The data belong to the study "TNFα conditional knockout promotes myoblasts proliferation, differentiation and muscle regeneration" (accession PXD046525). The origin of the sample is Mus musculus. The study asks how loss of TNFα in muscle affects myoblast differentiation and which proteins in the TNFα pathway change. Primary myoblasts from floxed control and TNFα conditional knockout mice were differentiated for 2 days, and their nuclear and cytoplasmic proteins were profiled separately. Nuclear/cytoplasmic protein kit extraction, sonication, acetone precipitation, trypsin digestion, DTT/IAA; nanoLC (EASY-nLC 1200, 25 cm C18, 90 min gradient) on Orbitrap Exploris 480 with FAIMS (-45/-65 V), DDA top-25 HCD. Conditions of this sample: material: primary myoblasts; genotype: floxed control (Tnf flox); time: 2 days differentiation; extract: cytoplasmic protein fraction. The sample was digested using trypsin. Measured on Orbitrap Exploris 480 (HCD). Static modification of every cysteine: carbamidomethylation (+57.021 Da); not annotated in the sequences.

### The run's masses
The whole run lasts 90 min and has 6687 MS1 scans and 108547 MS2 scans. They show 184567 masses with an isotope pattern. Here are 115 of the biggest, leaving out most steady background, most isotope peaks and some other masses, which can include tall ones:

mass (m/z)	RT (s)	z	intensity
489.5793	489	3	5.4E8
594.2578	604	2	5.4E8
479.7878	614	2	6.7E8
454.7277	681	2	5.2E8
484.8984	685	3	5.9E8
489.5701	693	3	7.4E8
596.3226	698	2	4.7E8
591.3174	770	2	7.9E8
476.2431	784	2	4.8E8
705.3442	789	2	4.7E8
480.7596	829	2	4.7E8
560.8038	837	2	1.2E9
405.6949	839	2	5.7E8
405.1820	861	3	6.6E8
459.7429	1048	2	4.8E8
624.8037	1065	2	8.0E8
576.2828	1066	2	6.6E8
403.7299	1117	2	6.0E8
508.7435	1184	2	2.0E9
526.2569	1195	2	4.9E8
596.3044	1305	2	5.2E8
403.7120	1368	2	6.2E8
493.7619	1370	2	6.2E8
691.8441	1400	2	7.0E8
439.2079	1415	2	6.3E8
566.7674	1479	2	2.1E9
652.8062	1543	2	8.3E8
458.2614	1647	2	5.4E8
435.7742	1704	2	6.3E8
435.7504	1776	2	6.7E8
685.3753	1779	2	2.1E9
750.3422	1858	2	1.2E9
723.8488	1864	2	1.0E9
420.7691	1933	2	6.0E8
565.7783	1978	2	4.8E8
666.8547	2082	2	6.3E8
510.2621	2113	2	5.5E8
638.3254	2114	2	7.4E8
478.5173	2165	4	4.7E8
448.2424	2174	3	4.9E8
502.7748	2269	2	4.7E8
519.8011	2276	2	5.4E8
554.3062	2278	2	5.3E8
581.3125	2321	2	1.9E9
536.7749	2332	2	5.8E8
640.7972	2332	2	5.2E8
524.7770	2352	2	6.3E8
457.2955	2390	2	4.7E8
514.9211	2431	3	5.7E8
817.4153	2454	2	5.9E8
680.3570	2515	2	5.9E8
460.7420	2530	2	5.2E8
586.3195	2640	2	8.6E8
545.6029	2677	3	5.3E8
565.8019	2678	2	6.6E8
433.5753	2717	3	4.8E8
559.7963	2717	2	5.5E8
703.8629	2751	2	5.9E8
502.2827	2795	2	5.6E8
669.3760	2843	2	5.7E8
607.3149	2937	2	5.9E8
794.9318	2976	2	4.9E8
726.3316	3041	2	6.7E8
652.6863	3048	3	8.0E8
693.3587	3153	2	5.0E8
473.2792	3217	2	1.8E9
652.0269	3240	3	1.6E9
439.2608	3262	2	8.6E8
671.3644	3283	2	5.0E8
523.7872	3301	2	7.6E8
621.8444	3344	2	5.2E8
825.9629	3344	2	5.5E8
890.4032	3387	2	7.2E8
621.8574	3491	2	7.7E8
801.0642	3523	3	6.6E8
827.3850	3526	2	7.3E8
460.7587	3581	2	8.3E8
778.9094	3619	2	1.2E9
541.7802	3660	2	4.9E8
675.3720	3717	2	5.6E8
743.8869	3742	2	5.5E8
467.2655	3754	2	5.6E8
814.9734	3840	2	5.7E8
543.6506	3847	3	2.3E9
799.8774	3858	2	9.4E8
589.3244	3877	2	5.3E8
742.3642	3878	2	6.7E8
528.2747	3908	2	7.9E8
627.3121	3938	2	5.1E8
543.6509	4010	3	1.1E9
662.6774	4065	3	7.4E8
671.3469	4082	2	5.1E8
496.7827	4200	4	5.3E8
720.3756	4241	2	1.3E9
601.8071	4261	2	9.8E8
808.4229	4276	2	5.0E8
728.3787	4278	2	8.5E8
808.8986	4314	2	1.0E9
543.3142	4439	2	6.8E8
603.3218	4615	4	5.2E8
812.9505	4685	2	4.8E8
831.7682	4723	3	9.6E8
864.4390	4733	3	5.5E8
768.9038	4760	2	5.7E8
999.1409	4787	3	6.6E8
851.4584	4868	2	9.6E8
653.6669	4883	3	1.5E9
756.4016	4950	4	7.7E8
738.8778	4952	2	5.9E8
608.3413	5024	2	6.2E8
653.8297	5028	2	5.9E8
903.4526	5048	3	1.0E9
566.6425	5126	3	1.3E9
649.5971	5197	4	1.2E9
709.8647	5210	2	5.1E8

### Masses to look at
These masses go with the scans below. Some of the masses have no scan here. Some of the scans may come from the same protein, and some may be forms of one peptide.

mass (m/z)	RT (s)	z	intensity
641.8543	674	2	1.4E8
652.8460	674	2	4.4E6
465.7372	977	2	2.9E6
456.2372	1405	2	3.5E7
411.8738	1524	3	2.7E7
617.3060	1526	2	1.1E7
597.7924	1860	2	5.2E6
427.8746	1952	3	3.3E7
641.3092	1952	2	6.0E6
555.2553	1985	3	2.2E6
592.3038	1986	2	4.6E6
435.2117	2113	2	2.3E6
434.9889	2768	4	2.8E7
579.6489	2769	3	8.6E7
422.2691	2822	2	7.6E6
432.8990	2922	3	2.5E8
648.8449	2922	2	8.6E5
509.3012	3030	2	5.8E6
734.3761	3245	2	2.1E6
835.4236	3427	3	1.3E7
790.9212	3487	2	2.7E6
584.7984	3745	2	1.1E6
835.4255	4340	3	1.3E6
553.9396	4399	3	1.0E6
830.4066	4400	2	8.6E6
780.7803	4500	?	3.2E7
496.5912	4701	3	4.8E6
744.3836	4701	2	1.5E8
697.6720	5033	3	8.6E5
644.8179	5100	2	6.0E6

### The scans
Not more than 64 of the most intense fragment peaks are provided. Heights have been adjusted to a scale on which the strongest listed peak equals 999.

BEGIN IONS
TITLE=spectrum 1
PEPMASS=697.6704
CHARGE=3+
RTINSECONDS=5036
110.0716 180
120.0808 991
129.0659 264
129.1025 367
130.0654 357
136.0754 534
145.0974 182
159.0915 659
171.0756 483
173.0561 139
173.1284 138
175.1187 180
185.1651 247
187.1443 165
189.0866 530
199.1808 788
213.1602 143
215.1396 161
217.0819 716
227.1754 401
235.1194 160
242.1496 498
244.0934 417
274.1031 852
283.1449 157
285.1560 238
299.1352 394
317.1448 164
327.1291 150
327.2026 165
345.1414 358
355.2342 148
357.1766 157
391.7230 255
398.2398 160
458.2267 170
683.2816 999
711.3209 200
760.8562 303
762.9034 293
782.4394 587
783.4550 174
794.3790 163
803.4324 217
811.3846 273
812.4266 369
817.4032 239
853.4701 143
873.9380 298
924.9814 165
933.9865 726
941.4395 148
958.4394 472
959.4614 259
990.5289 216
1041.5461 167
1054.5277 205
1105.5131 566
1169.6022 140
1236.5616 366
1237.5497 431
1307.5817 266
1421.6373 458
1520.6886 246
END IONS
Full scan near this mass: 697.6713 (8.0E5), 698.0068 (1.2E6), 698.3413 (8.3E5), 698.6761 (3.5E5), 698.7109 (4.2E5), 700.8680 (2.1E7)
Assigned peaks:
- y5, 683.28
- y6, 811.38
- y7, 958.44
- y8, 1105.51
- y9, 1236.56
- y10, 1307.58
- y11, 1421.64
- y11(2+), 711.32
- y12, 1520.69
- y12(2+), 760.86
- y13(2+), 817.40
- y14(2+), 873.94
- b2, 217.08
- b3, 274.10
- b4, 345.14
- b5, 458.23
- b4-H2O, 327.13
- a2, 189.09
- a4, 317.14
- int(GA), 129.07
- int(DG), 173.06
- int(LV-CO), 185.17
- int(LL-CO), 199.18
- int(LV), 213.16
- int(LL), 227.18
- int(PH), 235.12
- int(GAL), 242.15
- int(DGA), 244.09
- int(VNA), 285.16
- int(LVN), 327.20
- int(GALL), 355.23
- int(DGAL), 357.18
- int(LVNA), 398.24
- immonium H, 110.07
- immonium F, 120.08
- immonium W, 159.09
ID: TDGALLVNAMFFKPHWDE [99%]

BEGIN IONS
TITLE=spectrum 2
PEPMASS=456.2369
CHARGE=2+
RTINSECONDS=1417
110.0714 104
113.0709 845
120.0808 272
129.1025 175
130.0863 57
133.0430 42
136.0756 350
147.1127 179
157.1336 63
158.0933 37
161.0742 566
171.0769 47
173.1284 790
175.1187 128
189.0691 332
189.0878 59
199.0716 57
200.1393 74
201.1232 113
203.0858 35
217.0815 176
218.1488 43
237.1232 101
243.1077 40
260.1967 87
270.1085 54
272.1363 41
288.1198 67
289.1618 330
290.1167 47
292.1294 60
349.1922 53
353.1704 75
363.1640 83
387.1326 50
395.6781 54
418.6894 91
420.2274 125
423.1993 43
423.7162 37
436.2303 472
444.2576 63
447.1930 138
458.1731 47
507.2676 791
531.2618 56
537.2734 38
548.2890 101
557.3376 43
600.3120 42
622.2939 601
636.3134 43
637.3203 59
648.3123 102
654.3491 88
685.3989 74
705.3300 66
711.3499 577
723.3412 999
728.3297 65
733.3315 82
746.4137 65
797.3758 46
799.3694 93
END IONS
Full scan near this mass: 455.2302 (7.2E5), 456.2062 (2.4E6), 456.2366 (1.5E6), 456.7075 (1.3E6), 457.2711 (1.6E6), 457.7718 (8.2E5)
Assigned peaks:
- y1, 147.11
- y2, 218.15
- y3, 349.19
- y4, 420.23
- y5, 548.29
- y6, 711.35
- b2, 201.12
- y1-H2O, 129.10
- y1-NH3, 130.09
- y2-H2O, 200.14
- y5-NH3, 531.26
- a2, 173.13
- int(YQA), 363.16
- immonium Y, 136.08
ID: SLYQAMAK [99%]

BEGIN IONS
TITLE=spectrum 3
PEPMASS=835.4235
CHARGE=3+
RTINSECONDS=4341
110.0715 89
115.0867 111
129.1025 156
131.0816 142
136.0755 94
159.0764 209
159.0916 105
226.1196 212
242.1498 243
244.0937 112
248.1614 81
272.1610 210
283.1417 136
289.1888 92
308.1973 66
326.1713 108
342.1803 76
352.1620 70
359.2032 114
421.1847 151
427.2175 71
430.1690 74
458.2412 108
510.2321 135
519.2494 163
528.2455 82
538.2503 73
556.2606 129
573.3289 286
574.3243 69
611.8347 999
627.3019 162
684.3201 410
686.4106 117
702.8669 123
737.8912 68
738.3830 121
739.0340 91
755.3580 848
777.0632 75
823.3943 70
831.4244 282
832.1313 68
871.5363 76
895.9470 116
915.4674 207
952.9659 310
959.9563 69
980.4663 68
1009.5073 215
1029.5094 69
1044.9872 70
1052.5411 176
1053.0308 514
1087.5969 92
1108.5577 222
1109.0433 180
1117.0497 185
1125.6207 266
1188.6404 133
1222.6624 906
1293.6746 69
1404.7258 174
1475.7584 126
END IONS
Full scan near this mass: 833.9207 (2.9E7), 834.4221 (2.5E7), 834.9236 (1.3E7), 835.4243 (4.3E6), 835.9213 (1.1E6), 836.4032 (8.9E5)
Assigned peaks:
- y2, 248.16
- y5, 573.33
- y6, 686.41
- y8, 871.54
- y10, 1087.60
- y11, 1188.64
- y13, 1404.73
- y13(2+), 702.87
- y14, 1475.76
- y14(2+), 738.38
- y15(2+), 831.42
- y16(2+), 895.95
- y17(2+), 952.97
- y18(2+), 1009.51
- y19(2+), 1053.03
- y20(2+), 1117.05
- b2, 159.08
- b3, 272.16
- b9, 1029.51
- y1-H2O, 129.10
- y20-NH3(2+), 1108.56
- a2, 131.08
- int(PEV), 326.17
- int(PEVT), 427.22
- immonium W, 159.09
ID: SALQSINEWASQ(deam)TTDGKLPEVTK [98%]

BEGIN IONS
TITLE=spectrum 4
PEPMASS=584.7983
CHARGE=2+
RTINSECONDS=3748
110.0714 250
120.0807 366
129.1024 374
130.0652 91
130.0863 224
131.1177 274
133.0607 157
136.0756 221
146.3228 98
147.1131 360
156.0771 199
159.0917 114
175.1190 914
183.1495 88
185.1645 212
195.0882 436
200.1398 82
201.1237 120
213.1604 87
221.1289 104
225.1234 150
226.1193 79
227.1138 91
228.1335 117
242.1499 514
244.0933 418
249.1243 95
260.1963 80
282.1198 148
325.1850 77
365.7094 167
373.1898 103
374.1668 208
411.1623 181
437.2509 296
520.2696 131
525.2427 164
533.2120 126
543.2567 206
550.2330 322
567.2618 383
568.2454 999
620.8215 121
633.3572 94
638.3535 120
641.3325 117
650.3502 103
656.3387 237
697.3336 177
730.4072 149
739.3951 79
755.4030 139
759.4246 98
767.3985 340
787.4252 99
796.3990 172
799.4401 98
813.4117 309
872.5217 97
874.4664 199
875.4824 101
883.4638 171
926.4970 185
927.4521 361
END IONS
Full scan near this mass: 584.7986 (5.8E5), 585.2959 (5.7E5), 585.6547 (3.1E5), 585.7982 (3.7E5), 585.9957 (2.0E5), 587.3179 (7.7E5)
Assigned peaks:
- y1, 156.08
- y2, 227.11
- y4, 437.25
- y6, 697.33
- y7, 796.40
- b2, 242.15
- b3, 373.19
- b2-NH3, 225.12
- immonium H, 110.07
ID: LQMVEMPLAH [99%]

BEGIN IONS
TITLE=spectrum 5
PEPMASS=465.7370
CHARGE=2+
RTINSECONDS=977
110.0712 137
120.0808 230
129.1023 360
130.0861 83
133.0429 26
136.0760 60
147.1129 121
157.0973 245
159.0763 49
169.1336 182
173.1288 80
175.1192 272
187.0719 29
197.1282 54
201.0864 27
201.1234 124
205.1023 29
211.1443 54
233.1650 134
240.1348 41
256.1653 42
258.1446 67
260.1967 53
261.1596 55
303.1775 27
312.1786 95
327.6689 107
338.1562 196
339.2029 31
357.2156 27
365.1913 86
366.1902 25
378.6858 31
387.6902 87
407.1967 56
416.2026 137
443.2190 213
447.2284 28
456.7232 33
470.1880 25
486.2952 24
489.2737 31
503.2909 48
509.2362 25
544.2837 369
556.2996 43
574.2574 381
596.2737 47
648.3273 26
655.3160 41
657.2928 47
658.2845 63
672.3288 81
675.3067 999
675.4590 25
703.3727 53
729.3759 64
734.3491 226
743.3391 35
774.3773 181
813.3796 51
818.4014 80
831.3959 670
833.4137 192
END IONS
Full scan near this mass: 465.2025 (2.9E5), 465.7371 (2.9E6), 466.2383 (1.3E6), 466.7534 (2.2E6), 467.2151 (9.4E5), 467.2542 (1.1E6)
Assigned peaks:
- y1, 175.12
- y2, 312.18
- y3, 443.22
- y4, 574.26
- y5, 675.31
- y5(2+), 338.16
- y6, 774.38
- y6(2+), 387.69
- y7, 831.40
- y7(2+), 416.20
- b2, 157.10
- b3, 256.17
- b4, 357.22
- b7(2+), 378.69
- y5-H2O, 657.29
- y5-NH3, 658.28
- y7-H2O, 813.38
- y7-H2O(2+), 407.20
- b4-H2O, 339.20
- a2, 129.10
- int(VT-CO), 173.13
- int(VT), 201.12
- int(GVT-H2O), 240.13
- int(GVT), 258.14
- immonium H, 110.07
ID: VGVTMMHR [99%]

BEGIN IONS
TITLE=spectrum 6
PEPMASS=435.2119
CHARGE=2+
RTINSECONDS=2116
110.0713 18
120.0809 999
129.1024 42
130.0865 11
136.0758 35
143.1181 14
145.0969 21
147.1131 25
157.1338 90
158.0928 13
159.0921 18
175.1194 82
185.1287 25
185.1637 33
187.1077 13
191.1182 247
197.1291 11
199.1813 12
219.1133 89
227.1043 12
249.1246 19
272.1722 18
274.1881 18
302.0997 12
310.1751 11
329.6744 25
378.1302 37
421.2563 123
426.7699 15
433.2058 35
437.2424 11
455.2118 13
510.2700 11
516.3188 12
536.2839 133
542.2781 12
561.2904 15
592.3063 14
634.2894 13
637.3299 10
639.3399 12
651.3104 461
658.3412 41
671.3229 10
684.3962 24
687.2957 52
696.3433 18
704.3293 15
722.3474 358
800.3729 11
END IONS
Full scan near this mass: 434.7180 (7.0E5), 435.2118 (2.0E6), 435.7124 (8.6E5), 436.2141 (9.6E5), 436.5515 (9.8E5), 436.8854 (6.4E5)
Assigned peaks:
- y1, 175.12
- y2, 274.19
- y3, 421.26
- y4, 536.28
- y5, 651.31
- y6, 722.35
- b2, 219.11
- y1-NH3, 158.09
- y5-NH3, 634.29
- a2, 191.12
- int(ADD), 302.10
- int(DDF), 378.13
- immonium F, 120.08
ID: FADDFVR [99%]

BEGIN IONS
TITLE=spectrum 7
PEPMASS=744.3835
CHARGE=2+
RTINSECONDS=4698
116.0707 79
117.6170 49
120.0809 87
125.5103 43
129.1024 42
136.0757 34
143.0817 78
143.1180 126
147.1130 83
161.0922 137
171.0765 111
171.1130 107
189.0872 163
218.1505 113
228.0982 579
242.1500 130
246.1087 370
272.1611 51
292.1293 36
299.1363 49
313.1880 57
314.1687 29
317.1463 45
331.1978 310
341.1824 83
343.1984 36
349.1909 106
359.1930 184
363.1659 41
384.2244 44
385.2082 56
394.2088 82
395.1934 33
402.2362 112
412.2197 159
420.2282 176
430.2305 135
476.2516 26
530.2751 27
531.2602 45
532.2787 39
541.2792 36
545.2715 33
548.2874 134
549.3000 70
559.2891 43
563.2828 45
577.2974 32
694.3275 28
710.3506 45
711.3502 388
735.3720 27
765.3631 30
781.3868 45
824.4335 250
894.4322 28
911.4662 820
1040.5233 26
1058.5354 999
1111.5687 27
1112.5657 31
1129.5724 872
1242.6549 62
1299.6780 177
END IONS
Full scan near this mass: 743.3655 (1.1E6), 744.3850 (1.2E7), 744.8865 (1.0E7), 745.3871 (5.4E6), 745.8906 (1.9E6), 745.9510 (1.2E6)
Relative to scan 2, this peptide measures about 576.29 Da heavier. Shared peaks include that scan's y1, y2, y3, y4, y5 and y6.
Assigned peaks:
- y1, 147.11
- y2, 218.15
- y3, 349.19
- y4, 420.23
- y5, 548.29
- y6, 711.35
- y7, 824.43
- y8, 911.47
- y9, 1058.54
- y10, 1129.57
- y11, 1242.65
- y12, 1299.68
- b2, 189.09
- b3, 246.11
- b4, 359.19
- b5, 430.23
- b6, 577.30
- y1-H2O, 129.10
- y5-NH3, 531.26
- y6-NH3, 694.33
- y8-NH3, 894.43
- y9-H2O, 1040.52
- y10-H2O, 1111.57
- b2-H2O, 171.08
- b3-H2O, 228.10
- b4-H2O, 341.18
- b5-H2O, 412.22
- b6-H2O, 559.29
- a2, 161.09
- a4, 331.20
- a5, 402.24
- a6, 549.30
- prec-H2O(2+), 735.37
- int(GL-CO), 143.12
- int(GL), 171.11
- int(GLA), 242.15
- int(TGL), 272.16
- int(YQ), 292.13
- int(TGLA), 343.20
- int(YQA), 363.17
- int(LYQA), 476.25
- immonium F, 120.08
- immonium Y, 136.08
- y10-H2O+i, 1112.57
ID: STGLAFSLYQAMAK [99%]

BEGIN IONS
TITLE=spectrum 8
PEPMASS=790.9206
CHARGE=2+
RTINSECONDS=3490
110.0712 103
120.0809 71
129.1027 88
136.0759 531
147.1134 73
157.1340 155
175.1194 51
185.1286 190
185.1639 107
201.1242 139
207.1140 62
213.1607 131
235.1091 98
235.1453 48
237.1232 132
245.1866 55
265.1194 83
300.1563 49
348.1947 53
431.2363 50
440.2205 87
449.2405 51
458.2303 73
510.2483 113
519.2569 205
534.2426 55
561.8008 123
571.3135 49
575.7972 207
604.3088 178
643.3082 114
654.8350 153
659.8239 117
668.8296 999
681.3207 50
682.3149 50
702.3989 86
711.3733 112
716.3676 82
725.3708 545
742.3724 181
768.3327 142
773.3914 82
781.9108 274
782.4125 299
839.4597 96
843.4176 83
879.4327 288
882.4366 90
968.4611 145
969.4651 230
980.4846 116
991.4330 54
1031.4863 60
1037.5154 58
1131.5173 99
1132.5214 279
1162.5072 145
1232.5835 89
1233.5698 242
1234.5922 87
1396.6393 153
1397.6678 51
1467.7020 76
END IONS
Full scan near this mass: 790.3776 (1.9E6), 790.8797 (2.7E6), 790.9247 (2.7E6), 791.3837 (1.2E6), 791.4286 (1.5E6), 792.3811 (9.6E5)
Assigned peaks:
- y2, 245.19
- y7, 702.40
- y8, 839.46
- b5, 643.31
- b6, 742.37
- b7, 879.43
- b7(2+), 440.22
- b8, 980.48
- b9, 1037.52
- b9(2+), 519.26
- b10(2+), 575.80
- b11(2+), 604.31
- b12(2+), 668.83
- b13(2+), 725.37
- b9-H2O(2+), 510.25
- b12-H2O(2+), 659.82
- b13-H2O(2+), 716.37
- prec-H2O(2+), 781.91
- prec-NH3(2+), 782.41
- int(LGE), 300.16
- immonium H, 110.07
ID: LRDEEVHTGLGELL [99%]

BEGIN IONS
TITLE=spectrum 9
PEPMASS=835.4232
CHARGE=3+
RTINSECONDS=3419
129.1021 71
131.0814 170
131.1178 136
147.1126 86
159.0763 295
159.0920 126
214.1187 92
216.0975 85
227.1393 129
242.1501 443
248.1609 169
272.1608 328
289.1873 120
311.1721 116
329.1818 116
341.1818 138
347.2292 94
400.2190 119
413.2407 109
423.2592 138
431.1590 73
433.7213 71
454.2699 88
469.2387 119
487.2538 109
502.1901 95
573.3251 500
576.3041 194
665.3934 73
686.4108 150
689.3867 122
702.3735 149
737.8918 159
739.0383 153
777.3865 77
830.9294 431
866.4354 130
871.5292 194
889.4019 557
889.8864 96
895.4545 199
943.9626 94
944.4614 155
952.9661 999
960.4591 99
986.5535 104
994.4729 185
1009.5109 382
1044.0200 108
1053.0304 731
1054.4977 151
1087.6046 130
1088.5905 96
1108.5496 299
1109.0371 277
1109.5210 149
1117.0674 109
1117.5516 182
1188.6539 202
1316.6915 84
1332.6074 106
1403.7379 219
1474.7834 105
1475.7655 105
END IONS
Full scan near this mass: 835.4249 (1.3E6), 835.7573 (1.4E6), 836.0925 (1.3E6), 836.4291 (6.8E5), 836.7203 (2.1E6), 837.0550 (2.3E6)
The same precursor as scan 3, but 15 min earlier. A modification may sit on another residue here, which would move the fragments between the two sites. The peaks in common include scan 3's y6, y8, y10, y11, y17(2+), y18(2+), y19(2+) and y20(2+).
Assigned peaks:
- y1, 147.11
- y2, 248.16
- y3, 347.23
- y5, 573.33
- y6, 686.41
- y8, 871.53
- y9, 986.55
- y10, 1087.60
- y11, 1188.65
- y12, 1316.69
- y13, 1403.74
- y13(2+), 702.37
- y14, 1474.78
- y14(2+), 737.89
- y15(2+), 830.93
- y16(2+), 895.45
- y17(2+), 952.97
- y18(2+), 1009.51
- y19(2+), 1053.03
- y20(2+), 1117.07
- b2, 159.08
- b3, 272.16
- b4, 400.22
- b5, 487.25
- y1-H2O, 129.10
- y17-H2O(2+), 943.96
- y17-NH3(2+), 944.46
- y19-H2O(2+), 1044.02
- y20-NH3(2+), 1108.55
- b5-H2O, 469.24
- a2, 131.08
- int(QS), 216.10
- int(LQ), 242.15
- int(LQS-H2O), 311.17
- int(LQS), 329.18
- int(N(deam)EW), 431.16
- int(N(deam)EWA), 502.19
- immonium W, 159.09
ID: SALQSIN(deam)EWASQTTDGKLPEVTK [99%]

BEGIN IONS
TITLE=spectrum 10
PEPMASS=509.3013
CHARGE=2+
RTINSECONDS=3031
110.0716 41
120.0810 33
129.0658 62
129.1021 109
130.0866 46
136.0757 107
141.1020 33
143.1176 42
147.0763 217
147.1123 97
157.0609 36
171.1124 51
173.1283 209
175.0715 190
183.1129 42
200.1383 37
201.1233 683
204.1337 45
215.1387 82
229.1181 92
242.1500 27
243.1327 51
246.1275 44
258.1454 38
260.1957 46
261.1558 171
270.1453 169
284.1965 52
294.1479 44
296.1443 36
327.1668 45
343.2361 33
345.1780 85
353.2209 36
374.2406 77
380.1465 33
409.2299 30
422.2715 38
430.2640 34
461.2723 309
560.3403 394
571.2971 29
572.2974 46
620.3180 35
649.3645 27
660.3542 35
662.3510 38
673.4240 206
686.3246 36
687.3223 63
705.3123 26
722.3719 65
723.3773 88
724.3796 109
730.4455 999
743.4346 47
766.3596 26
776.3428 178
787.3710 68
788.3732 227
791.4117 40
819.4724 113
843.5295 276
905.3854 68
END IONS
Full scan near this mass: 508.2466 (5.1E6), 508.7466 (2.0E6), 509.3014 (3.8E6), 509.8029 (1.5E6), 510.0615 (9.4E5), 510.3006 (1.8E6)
Assigned peaks:
- y1, 147.11
- y2, 204.13
- y3, 261.16
- y4, 374.24
- y5, 461.27
- y6, 560.34
- y7, 673.42
- y8, 730.45
- y9, 843.53
- y9(2+), 422.27
- b2, 175.07
- b4, 345.18
- y1-H2O, 129.10
- y1-NH3, 130.09
- b2-H2O, 157.06
- b3-H2O, 270.15
- b4-H2O, 327.17
- a2, 147.08
- int(LG-CO), 143.12
- int(LG), 171.11
- int(SL-CO), 173.13
- int(SL-H2O), 183.11
- int(SL), 201.12
- int(SLG), 258.15
- int(LGL), 284.20
ID: SSLGLVSLGGK [99%]

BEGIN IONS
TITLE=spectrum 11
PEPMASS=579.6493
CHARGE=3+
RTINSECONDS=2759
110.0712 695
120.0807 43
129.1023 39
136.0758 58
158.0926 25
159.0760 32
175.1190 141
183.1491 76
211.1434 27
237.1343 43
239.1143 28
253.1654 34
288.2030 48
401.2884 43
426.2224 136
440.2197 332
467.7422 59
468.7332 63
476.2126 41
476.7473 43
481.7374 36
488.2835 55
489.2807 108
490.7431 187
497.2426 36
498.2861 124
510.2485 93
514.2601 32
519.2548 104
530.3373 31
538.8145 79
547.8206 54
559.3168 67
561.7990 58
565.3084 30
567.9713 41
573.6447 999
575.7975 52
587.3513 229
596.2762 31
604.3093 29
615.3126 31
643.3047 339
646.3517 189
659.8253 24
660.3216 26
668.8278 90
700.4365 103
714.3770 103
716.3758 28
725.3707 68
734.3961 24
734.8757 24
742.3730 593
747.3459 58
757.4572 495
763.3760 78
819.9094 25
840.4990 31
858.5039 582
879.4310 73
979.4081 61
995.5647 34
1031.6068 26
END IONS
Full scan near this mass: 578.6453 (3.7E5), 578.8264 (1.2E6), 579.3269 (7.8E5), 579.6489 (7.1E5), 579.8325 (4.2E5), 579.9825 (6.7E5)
Relative to scan 8, this peptide measures about 156.10 Da heavier. The peaks in common include that scan's b6, b7, b7(2+), b9(2+), b10(2+), b11(2+), b12(2+) and b13(2+). Shifted by that mass: that scan's y2 to 401.29 (y3 here), y7 to 858.50 (y8 here), y8 to 995.56 (y9 here).
Assigned peaks:
- y1, 175.12
- y2, 288.20
- y3, 401.29
- y5, 587.35
- y6, 700.44
- y7, 757.46
- y8, 858.50
- y9, 995.56
- y9(2+), 498.29
- y10(2+), 547.82
- b4, 514.26
- b5, 643.30
- b6, 742.37
- b7, 879.43
- b7(2+), 440.22
- b8(2+), 490.74
- b9(2+), 519.25
- b10(2+), 575.80
- b11(2+), 604.31
- b12(2+), 668.83
- b13(2+), 725.37
- y1-NH3, 158.09
- y8-H2O, 840.50
- y9-H2O(2+), 489.28
- y10-H2O(2+), 538.81
- b2-NH3, 253.17
- b8-H2O(2+), 481.74
- b9-H2O(2+), 510.25
- b12-H2O(2+), 659.83
- b12-NH3(2+), 660.32
- a5, 615.31
- a6, 714.38
- prec-H2O(3+), 573.64
- int(TG), 159.08
- int(VH), 237.13
- int(HT), 239.11
- immonium H, 110.07
ID: LRDEEVHTGLGELLR [99%]

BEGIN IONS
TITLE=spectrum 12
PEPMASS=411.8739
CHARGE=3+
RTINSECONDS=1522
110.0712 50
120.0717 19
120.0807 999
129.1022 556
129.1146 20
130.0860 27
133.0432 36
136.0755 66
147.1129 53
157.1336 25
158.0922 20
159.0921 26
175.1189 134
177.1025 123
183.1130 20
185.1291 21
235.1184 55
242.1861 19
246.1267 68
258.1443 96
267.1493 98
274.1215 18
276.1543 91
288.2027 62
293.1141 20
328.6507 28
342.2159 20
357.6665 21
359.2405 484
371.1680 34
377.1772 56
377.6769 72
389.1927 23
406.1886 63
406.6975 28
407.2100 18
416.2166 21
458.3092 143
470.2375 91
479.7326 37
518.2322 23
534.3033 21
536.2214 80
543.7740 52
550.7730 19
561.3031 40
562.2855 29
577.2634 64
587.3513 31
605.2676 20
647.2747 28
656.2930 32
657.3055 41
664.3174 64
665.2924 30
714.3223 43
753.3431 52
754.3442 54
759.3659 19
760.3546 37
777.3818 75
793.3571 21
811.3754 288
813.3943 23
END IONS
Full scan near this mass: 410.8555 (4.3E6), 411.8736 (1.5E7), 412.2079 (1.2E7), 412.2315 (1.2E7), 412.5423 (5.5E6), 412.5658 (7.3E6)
Assigned peaks:
- y1, 147.11
- y2, 276.15
- y4, 577.26
- y5, 714.32
- y5(2+), 357.67
- y6, 811.38
- y6(2+), 406.19
- y7(2+), 470.24
- y8(2+), 543.77
- b7(2+), 479.73
- y1-H2O, 129.10
- y1-NH3, 130.09
- y2-H2O, 258.14
- y6-H2O, 793.36
- a2, 267.15
- int(PH), 235.12
- immonium H, 110.07
- immonium F, 120.08
- immonium W, 159.09
ID: FFKPHWDEK [99%]

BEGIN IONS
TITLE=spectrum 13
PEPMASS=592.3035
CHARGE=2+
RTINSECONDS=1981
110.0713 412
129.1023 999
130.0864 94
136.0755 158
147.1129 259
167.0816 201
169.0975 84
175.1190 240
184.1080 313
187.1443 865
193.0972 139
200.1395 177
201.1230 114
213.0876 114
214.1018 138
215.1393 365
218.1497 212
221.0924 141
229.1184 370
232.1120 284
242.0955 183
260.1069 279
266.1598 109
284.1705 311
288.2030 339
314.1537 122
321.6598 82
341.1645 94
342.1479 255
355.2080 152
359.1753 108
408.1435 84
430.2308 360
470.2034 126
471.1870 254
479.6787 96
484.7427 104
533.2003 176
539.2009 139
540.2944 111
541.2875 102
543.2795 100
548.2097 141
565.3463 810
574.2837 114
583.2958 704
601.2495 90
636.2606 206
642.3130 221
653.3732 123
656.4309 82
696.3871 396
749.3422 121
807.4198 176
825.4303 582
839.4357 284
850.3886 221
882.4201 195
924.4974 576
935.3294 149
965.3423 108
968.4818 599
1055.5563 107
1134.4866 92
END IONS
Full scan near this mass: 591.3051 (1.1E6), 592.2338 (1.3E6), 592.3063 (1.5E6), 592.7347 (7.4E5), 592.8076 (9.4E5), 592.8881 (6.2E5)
Assigned peaks:
- y1, 147.11
- y2, 284.17
- y3, 355.21
- y5, 565.35
- y6, 696.39
- y7, 825.43
- y8, 924.50
- b2, 260.11
- b3, 359.18
- y1-H2O, 129.10
- y1-NH3, 130.09
- y2-H2O, 266.16
- y7-H2O, 807.42
- b2-H2O, 242.10
- b3-H2O, 341.16
- b3-NH3, 342.15
- b4-H2O, 470.20
- b4-NH3, 471.19
- b5-H2O, 601.25
- b8-H2O, 882.42
- a2, 232.11
- prec-H2O(2+), 583.30
- int(VE-CO), 201.12
- int(VE), 229.12
- immonium H, 110.07
ID: QMVEMPLAHK [99%]

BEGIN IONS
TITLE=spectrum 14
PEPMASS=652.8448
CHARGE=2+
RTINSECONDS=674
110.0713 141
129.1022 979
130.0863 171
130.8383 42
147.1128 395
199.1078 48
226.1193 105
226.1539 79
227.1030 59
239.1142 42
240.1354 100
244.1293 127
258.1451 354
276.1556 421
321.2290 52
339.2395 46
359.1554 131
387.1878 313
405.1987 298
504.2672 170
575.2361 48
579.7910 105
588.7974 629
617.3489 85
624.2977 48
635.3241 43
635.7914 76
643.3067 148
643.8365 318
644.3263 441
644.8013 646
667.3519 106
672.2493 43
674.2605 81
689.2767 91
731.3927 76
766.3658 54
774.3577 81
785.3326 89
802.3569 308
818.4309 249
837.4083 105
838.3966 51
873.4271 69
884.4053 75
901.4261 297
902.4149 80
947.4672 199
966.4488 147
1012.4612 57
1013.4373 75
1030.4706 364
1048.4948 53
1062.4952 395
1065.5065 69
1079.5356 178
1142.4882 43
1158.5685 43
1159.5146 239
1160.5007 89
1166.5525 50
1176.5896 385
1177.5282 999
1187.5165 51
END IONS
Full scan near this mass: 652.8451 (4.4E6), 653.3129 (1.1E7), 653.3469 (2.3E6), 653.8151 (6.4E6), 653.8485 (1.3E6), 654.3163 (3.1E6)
Assigned peaks:
- y1, 147.11
- y6, 624.30
- y8, 766.37
- y9, 837.41
- y10, 966.45
- y11, 1079.54
- y12, 1176.59
- y12(2+), 588.80
- b2, 226.15
- b3, 339.24
- b12, 1158.57
- b12(2+), 579.79
- y1-H2O, 129.10
- y1-NH3, 130.09
- b3-H2O, 321.23
- prec-H2O(2+), 643.84
- prec-NH3(2+), 644.33
- int(APG), 226.12
- int(AAP), 240.14
ID: KPLEAAAPGTAEK with a sodium ion in place of a proton (+21.982 Da); the site is not settled [90%]

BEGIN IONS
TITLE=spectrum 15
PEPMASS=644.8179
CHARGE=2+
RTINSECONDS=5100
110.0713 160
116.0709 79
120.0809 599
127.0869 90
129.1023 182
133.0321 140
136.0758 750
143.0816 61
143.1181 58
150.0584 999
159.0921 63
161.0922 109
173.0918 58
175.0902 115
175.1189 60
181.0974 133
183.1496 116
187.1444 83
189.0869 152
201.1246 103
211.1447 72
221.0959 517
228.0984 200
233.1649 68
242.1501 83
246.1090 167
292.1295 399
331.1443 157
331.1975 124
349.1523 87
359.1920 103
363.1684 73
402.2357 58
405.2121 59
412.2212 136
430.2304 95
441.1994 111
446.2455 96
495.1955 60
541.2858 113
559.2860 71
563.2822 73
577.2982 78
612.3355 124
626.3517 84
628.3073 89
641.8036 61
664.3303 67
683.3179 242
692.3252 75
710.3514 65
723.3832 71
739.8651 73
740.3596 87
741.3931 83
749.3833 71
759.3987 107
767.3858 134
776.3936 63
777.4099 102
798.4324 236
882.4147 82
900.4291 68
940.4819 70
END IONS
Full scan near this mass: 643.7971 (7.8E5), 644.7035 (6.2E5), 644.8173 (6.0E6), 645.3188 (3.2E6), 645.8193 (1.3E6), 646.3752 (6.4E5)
Compared with scan 7, the neutral mass is about 199.13 Da lighter. Recurring here: that scan's b2, b3, b4, b5 and b6. Moved by the same mass: scan 7's y3 to 150.06 (y1 here), y4 to 221.10 (y2 here), y5 to 349.15 (y3 here).
Assigned peaks:
- y1, 150.06
- y2, 221.10
- y3, 349.15
- b2, 189.09
- b3, 246.11
- b4, 359.19
- b5, 430.23
- b6, 577.30
- b7, 664.33
- b8, 777.41
- b9, 940.48
- y3-H2O, 331.14
- y4-NH3, 495.20
- b3-H2O, 228.10
- b5-H2O, 412.22
- b6-H2O, 559.29
- b8-H2O, 759.40
- a2, 161.09
- a4, 331.20
- a5, 402.24
- int(SL), 201.12
- int(GLA), 242.15
- int(YQ), 292.13
- int(YQA), 363.17
- int(LYQ), 405.21
- immonium F, 120.08
- immonium Y, 136.08
ID: STGLAFSLYQAM [99%]

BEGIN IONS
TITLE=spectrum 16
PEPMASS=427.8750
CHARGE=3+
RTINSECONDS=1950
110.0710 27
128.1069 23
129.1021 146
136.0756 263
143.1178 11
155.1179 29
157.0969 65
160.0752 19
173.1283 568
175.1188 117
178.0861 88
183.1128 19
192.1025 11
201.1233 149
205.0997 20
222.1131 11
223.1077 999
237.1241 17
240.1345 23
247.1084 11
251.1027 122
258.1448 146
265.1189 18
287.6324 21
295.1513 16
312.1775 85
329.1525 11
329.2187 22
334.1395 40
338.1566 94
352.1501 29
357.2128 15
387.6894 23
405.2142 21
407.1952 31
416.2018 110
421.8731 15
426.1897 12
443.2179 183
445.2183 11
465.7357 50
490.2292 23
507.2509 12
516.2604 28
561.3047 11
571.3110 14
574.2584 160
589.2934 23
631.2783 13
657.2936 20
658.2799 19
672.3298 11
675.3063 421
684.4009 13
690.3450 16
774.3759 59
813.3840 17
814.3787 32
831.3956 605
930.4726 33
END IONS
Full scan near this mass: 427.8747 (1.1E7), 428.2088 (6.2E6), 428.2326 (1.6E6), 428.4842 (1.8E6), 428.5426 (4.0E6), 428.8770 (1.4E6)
Against scan 5, the neutral mass is about 351.14 Da heavier. Recurring here: scan 5's y3, y4, y5, y5(2+), y6, y6(2+), y7 and y7(2+).
Assigned peaks:
- y1, 175.12
- y2, 312.18
- y3, 443.22
- y3(2+), 222.11
- y4, 574.26
- y4(2+), 287.63
- y5, 675.31
- y5(2+), 338.16
- y6, 774.38
- y6(2+), 387.69
- y7, 831.40
- y7(2+), 416.20
- y8, 930.47
- y8(2+), 465.74
- y9(2+), 516.26
- b2, 251.10
- b3, 352.15
- y2-NH3, 295.15
- y3-NH3, 426.19
- y5-H2O, 657.29
- y5-NH3, 658.28
- y5-H2O(2+), 329.15
- y7-H2O, 813.38
- y7-H2O(2+), 407.20
- y9-H2O(2+), 507.25
- b3-H2O, 334.14
- b5-H2O, 490.23
- b6-H2O, 589.29
- b7-H2O, 690.35
- a2, 223.11
- prec-H2O(3+), 421.87
- int(VG-CO), 129.10
- int(VG), 157.10
- int(TV-CO), 173.13
- int(TV-H2O), 183.11
- int(TV), 201.12
- int(YT-CO), 237.12
- int(TVG-H2O), 240.13
- int(YT-H2O), 247.11
- int(TVG), 258.14
- int(YT), 265.12
- int(TVGV), 357.21
- immonium H, 110.07
- immonium Y, 136.08
ID: SYTVGVTMMHR [99%]

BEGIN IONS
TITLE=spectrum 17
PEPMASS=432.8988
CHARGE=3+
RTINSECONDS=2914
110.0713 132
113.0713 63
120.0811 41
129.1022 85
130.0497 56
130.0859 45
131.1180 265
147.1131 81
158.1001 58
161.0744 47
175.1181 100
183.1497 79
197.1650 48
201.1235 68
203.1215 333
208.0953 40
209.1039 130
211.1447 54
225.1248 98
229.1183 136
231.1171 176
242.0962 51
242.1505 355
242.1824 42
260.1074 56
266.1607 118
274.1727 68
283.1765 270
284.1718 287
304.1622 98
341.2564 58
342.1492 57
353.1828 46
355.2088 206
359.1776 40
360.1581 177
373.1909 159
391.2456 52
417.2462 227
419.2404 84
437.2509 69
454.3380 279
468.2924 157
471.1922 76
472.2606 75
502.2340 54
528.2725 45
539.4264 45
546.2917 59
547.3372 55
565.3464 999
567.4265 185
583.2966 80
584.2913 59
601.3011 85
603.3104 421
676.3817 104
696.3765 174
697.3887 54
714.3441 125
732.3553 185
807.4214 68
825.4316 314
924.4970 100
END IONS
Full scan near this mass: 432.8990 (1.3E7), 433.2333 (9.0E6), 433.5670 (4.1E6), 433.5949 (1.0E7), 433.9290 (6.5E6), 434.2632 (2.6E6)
Against scan 13, this peptide measures about 113.08 Da heavier. The peaks in common include that scan's y1, y2, y3, y5, y7 and y8. Shifted by that mass: scan 13's b2 to 373.19 (b3 here), b3 to 472.26 (b4 here).
Assigned peaks:
- y1, 147.11
- y2, 284.17
- y3, 355.21
- y4, 468.29
- y5, 565.35
- y5(2+), 283.18
- y7, 825.43
- y8, 924.50
- y9(2+), 528.27
- b2, 242.15
- b3, 373.19
- b4, 472.26
- b5, 601.30
- y1-H2O, 129.10
- y1-NH3, 130.09
- y2-H2O, 266.16
- y7-H2O, 807.42
- b2-NH3, 225.12
- b5-H2O, 583.30
- int(PL-CO), 183.15
- int(VE-CO), 201.12
- int(MV-CO), 203.12
- int(AH), 209.10
- int(PL), 211.14
- int(VE), 229.12
- int(MV), 231.12
- int(QM), 260.11
- int(MVE-H2O), 342.15
- int(QMV), 359.18
- int(MVE), 360.16
- int(PLAH), 419.24
- immonium H, 110.07
ID: LQMVEMPLAHK [99%]

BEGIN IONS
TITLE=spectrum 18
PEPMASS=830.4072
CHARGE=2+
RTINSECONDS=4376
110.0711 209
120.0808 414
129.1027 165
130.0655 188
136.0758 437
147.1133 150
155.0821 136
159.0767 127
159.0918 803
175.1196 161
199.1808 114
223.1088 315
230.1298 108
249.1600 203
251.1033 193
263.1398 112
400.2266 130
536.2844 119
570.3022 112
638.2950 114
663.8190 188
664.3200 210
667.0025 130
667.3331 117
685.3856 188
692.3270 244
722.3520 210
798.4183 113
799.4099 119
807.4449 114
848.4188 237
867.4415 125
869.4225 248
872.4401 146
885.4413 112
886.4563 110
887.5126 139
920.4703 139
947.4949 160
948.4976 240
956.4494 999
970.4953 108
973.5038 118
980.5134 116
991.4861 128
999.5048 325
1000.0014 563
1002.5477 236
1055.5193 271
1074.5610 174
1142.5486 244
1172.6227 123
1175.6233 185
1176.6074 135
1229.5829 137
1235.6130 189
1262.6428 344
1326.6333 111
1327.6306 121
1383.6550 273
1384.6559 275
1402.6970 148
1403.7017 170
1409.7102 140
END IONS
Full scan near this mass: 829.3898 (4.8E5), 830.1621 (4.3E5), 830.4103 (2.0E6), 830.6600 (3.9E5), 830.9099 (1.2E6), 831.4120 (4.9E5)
Compared with scan 6, this peptide measures about 790.39 Da heavier. The peaks in common include that scan's y1, y4 and y6.
Assigned peaks:
- y1, 175.12
- y4, 536.28
- y6, 722.35
- y7, 869.42
- y8, 956.45
- y9, 1055.52
- y10, 1142.55
- y11, 1229.58
- y12, 1326.63
- y12(2+), 663.82
- y13, 1383.66
- y13(2+), 692.33
- b10-H2O, 991.49
- a2, 249.16
- immonium F, 120.08
- immonium Y, 136.08
- y12(2+)+i, 664.32
- y12+i, 1327.63
- y13+i, 1384.66
ID: LYGPSSVSFADDFVR [99%]

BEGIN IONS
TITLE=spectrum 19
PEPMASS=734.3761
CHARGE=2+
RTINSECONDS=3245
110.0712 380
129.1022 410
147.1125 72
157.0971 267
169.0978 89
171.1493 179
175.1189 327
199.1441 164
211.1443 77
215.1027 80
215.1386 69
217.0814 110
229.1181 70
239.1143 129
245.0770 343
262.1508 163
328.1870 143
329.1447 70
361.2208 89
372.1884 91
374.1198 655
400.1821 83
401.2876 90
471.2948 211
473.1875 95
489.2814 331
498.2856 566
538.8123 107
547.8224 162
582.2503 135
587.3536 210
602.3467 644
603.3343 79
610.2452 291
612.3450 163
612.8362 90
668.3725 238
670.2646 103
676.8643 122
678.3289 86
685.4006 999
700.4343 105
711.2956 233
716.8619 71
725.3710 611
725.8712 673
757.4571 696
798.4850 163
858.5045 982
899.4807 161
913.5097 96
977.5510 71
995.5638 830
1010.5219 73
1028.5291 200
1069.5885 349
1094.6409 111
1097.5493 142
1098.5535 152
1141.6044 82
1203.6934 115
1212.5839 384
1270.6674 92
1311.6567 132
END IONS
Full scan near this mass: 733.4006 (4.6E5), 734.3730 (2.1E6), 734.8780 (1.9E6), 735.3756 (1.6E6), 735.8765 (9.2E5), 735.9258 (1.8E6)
Relative to scan 11, this peptide measures about 269.19 Da lighter. The peaks in common include scan 11's y3, y5, y6, y7, y8, y9, y9(2+) and y10(2+). Moved by the same mass: scan 11's b4 to 245.08 (b2 here), b5 to 374.12 (b3 here), b6 to 473.19 (b4 here), b7 to 610.25 (b5 here).
Assigned peaks:
- y1, 175.12
- y3, 401.29
- y5, 587.35
- y6, 700.43
- y7, 757.46
- y8, 858.50
- y9, 995.56
- y9(2+), 498.29
- y10, 1094.64
- y10(2+), 547.82
- y11(2+), 612.35
- y12(2+), 676.86
- b2, 245.08
- b3, 374.12
- b4, 473.19
- b5, 610.25
- b6, 711.30
- y9-H2O, 977.55
- y9-H2O(2+), 489.28
- y10-H2O(2+), 538.81
- y11-H2O(2+), 603.33
- a2, 217.08
- a5, 582.25
- prec-H2O(2+), 725.37
- int(EV), 229.12
- int(HT), 239.11
- immonium H, 110.07
- prec-H2O(2+)+i, 725.87
ID: DEEVHTGLGELLR [99%]

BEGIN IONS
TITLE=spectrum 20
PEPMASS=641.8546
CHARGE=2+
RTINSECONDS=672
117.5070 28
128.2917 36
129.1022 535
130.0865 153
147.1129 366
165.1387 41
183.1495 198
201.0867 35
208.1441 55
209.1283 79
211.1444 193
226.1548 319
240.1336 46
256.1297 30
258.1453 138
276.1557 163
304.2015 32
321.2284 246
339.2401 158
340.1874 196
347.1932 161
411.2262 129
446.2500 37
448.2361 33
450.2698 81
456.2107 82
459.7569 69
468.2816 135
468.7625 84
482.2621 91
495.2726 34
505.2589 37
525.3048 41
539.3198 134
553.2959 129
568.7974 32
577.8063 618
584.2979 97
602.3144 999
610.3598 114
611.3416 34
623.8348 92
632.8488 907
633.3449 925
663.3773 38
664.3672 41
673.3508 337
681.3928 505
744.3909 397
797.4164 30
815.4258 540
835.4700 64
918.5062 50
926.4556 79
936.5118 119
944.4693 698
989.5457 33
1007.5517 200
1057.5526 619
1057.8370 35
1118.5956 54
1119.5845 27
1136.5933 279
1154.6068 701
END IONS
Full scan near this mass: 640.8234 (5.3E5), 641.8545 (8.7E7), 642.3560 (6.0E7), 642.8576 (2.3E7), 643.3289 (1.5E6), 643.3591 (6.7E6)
Compared with scan 14, the neutral mass is about 21.98 Da lighter. The peaks in common include that scan's b2, b3 and y1. Moved by the same mass, divided by the ion's charge: scan 14's b12 to 1136.59, b12(2+) to 568.80, y6 to 602.31, y8 to 744.39, y9 to 815.43.
Assigned peaks:
- y1, 147.11
- y2, 276.16
- y3, 347.19
- y4, 448.24
- y5, 505.26
- y6, 602.31
- y7, 673.35
- y8, 744.39
- y9, 815.43
- y10, 944.47
- y11, 1057.55
- y12, 1154.61
- y12(2+), 577.81
- b2, 226.15
- b3, 339.24
- b4, 468.28
- b5, 539.32
- b6, 610.36
- b7, 681.39
- b9, 835.47
- b10, 936.51
- b10(2+), 468.76
- b11, 1007.55
- b12, 1136.59
- b12(2+), 568.80
- y1-H2O, 129.10
- y1-NH3, 130.09
- y2-H2O, 258.15
- y6-H2O, 584.30
- y9-H2O, 797.42
- y10-H2O, 926.46
- b2-H2O, 208.14
- b2-NH3, 209.13
- b3-H2O, 321.23
- b4-H2O, 450.27
- b7-H2O, 663.38
- b7-NH3, 664.37
- b10-H2O, 918.51
- b10-H2O(2+), 459.76
- b11-H2O, 989.55
- b11-H2O(2+), 495.27
- prec-H2O(2+), 632.85
- prec-NH3(2+), 633.34
- int(PL-CO), 183.15
- int(EA), 201.09
- int(PL), 211.14
- int(AAP), 240.13
- int(PGT), 256.13
- int(PLE), 340.19
- int(PLEA), 411.23
- int(PGTAE), 456.21
- int(PLEAA), 482.26
- int(PLEAAA), 553.30
ID: KPLEAAAPGTAEK [99%]

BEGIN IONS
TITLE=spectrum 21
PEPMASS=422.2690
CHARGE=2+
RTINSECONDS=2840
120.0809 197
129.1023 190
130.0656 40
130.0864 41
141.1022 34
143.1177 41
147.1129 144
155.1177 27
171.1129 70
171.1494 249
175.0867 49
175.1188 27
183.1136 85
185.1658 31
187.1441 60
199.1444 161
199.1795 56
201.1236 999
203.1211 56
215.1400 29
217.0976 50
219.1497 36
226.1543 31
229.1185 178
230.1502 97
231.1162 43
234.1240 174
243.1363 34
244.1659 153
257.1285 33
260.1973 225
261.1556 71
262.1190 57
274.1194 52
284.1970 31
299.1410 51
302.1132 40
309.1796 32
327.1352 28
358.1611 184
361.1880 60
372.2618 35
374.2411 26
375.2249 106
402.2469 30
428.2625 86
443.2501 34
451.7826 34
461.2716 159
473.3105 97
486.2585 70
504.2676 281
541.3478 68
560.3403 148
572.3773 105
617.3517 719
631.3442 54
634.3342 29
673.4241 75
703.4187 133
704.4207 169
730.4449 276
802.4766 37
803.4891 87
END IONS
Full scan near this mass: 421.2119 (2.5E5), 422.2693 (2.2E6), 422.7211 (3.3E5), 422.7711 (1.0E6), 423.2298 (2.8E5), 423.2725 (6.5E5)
Against scan 10, the neutral mass is about 174.06 Da lighter. Shared peaks include that scan's y1, y3, y4, y5, y6, y7 and y8. Moved by the same mass: that scan's b4 to 171.11 (b2 here).
Assigned peaks:
- y1, 147.11
- y3, 261.16
- y4, 374.24
- y5, 461.27
- y6, 560.34
- y7, 673.42
- y8, 730.44
- b2, 171.11
- b3, 284.20
- y1-H2O, 129.10
- y1-NH3, 130.09
- a2, 143.12
ID: LGLVSLGGK [99%]

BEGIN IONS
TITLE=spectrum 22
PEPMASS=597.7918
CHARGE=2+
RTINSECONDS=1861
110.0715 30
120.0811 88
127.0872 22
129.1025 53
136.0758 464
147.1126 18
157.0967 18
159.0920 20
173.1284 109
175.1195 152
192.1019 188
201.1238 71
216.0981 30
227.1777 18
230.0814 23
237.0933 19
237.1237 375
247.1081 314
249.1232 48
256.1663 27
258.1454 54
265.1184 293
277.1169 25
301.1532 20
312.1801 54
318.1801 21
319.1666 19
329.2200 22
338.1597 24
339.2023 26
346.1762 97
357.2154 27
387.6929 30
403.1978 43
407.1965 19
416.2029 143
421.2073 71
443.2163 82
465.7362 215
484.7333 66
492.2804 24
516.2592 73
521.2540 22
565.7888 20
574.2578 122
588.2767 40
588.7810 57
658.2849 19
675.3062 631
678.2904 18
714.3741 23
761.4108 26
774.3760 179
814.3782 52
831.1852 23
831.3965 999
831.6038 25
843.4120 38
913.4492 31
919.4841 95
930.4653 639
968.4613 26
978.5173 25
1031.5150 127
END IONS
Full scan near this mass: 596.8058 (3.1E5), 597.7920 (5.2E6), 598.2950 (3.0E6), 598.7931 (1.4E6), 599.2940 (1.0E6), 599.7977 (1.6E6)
Relative to scan 16, this peptide measures about 87.03 Da lighter. Shared peaks include scan 16's y5(2+), y6, y6(2+), y7, y7(2+), y8, y8(2+) and y9(2+). Moved by the same mass: that scan's b3 to 265.12 (b2 here).
Assigned peaks:
- y1, 175.12
- y2, 312.18
- y3, 443.22
- y4, 574.26
- y5, 675.31
- y5(2+), 338.16
- y6, 774.38
- y6(2+), 387.69
- y7, 831.40
- y7(2+), 416.20
- y8, 930.47
- y8(2+), 465.74
- y9, 1031.52
- y9(2+), 516.26
- b2, 265.12
- b4, 421.21
- y5-NH3, 658.28
- y7-NH3, 814.38
- y7-H2O(2+), 407.20
- y8-NH3, 913.45
- b2-H2O, 247.11
- b3-H2O, 346.18
- b4-H2O, 403.20
- a2, 237.12
- prec-H2O(2+), 588.78
- int(VG-CO), 129.10
- int(VG), 157.10
- int(TV-CO), 173.13
- int(TV), 201.12
- int(VGV), 256.17
- int(TVG), 258.15
- int(TVGV), 357.22
- immonium H, 110.07
- immonium Y, 136.08
ID: YTVGVTMMHR [99%]

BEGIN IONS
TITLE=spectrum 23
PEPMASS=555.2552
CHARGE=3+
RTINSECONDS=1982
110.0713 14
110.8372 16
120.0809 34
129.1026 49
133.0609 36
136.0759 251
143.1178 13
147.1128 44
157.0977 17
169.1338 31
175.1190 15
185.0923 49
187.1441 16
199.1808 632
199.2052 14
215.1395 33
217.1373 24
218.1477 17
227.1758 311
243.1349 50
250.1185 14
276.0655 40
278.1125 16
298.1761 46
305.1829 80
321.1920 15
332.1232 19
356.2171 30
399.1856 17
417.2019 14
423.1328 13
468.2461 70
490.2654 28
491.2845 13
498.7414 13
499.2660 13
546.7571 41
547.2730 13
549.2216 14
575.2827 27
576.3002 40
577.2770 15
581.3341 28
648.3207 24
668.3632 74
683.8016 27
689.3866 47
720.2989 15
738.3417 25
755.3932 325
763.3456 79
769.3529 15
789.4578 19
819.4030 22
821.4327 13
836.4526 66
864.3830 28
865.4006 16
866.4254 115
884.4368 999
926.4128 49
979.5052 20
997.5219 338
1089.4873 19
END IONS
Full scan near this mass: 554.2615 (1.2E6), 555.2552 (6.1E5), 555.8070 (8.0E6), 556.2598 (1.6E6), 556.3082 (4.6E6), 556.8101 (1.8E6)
Assigned peaks:
- y1, 147.11
- y5, 648.32
- y6, 763.35
- y7, 926.41
- y10(2+), 683.80
- b2, 185.09
- b3, 298.18
- b5, 575.28
- b6, 738.34
- y1-H2O, 129.10
- a2, 157.10
- immonium Y, 136.08
ID: (+26)-TGLYNYYDDEKEK [40%]

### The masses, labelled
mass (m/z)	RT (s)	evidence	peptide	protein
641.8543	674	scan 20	KPLEAAAPGTAEK	Serpinh1
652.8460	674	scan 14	KPLEAAAPGTAEK with a sodium ion in place of a proton (+21.982 Da) (unlocalised)	Serpinh1
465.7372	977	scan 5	VGVTMMHR	Serpinh1
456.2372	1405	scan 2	SLYQAMAK	Serpinh1
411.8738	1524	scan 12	FFKPHWDEK	Serpinh1
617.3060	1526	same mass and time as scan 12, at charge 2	FFKPHWDEK	Serpinh1
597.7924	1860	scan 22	YTVGVTMMHR	Serpinh1
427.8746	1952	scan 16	SYTVGVTMMHR	Serpinh1
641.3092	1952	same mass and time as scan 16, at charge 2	SYTVGVTMMHR	Serpinh1
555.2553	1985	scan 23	(+26)-TGLYNYYDDEKEK (only a guess)	Serpinh1, if the peptide is right
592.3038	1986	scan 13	QMVEMPLAHK	Serpinh1
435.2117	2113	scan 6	FADDFVR	Serpinh1
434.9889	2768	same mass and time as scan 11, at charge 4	LRDEEVHTGLGELLR	Serpinh1
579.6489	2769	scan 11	LRDEEVHTGLGELLR	Serpinh1
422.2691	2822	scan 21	LGLVSLGGK	Serpinh1
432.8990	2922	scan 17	LQMVEMPLAHK	Serpinh1
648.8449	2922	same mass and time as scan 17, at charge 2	LQMVEMPLAHK	Serpinh1
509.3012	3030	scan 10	SSLGLVSLGGK	Serpinh1
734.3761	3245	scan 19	DEEVHTGLGELLR	Serpinh1
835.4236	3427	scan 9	SALQSIN(deam)EWASQTTDGKLPEVTK	Serpinh1
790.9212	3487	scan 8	LRDEEVHTGLGELL	Serpinh1
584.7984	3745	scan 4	LQMVEMPLAH	Serpinh1
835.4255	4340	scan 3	SALQSINEWASQ(deam)TTDGKLPEVTK	Serpinh1
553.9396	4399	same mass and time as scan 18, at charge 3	LYGPSSVSFADDFVR	Serpinh1
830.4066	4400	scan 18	LYGPSSVSFADDFVR	Serpinh1
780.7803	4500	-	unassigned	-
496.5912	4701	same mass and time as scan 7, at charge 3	STGLAFSLYQAMAK	Serpinh1
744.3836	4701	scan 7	STGLAFSLYQAMAK	Serpinh1
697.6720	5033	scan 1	TDGALLVNAMFFKPHWDE	Serpinh1
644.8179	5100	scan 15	STGLAFSLYQAM	Serpinh1

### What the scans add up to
- Scans 1, 2, 3, 4, 5, 6, 7, 8, 9, 10, 11, 12, 13, 14, 15, 16, 17, 18, 19, 20, 21 and 22: 20 peptides of Serpin H1 (Serpinh1, P19324). These scans cover residues 22-34, 46-59, 75-85, 101-115, 133-147, 167-189, 194-212, 228-238 and 252-262 of its 417 residues. Scan 23 may belong here too.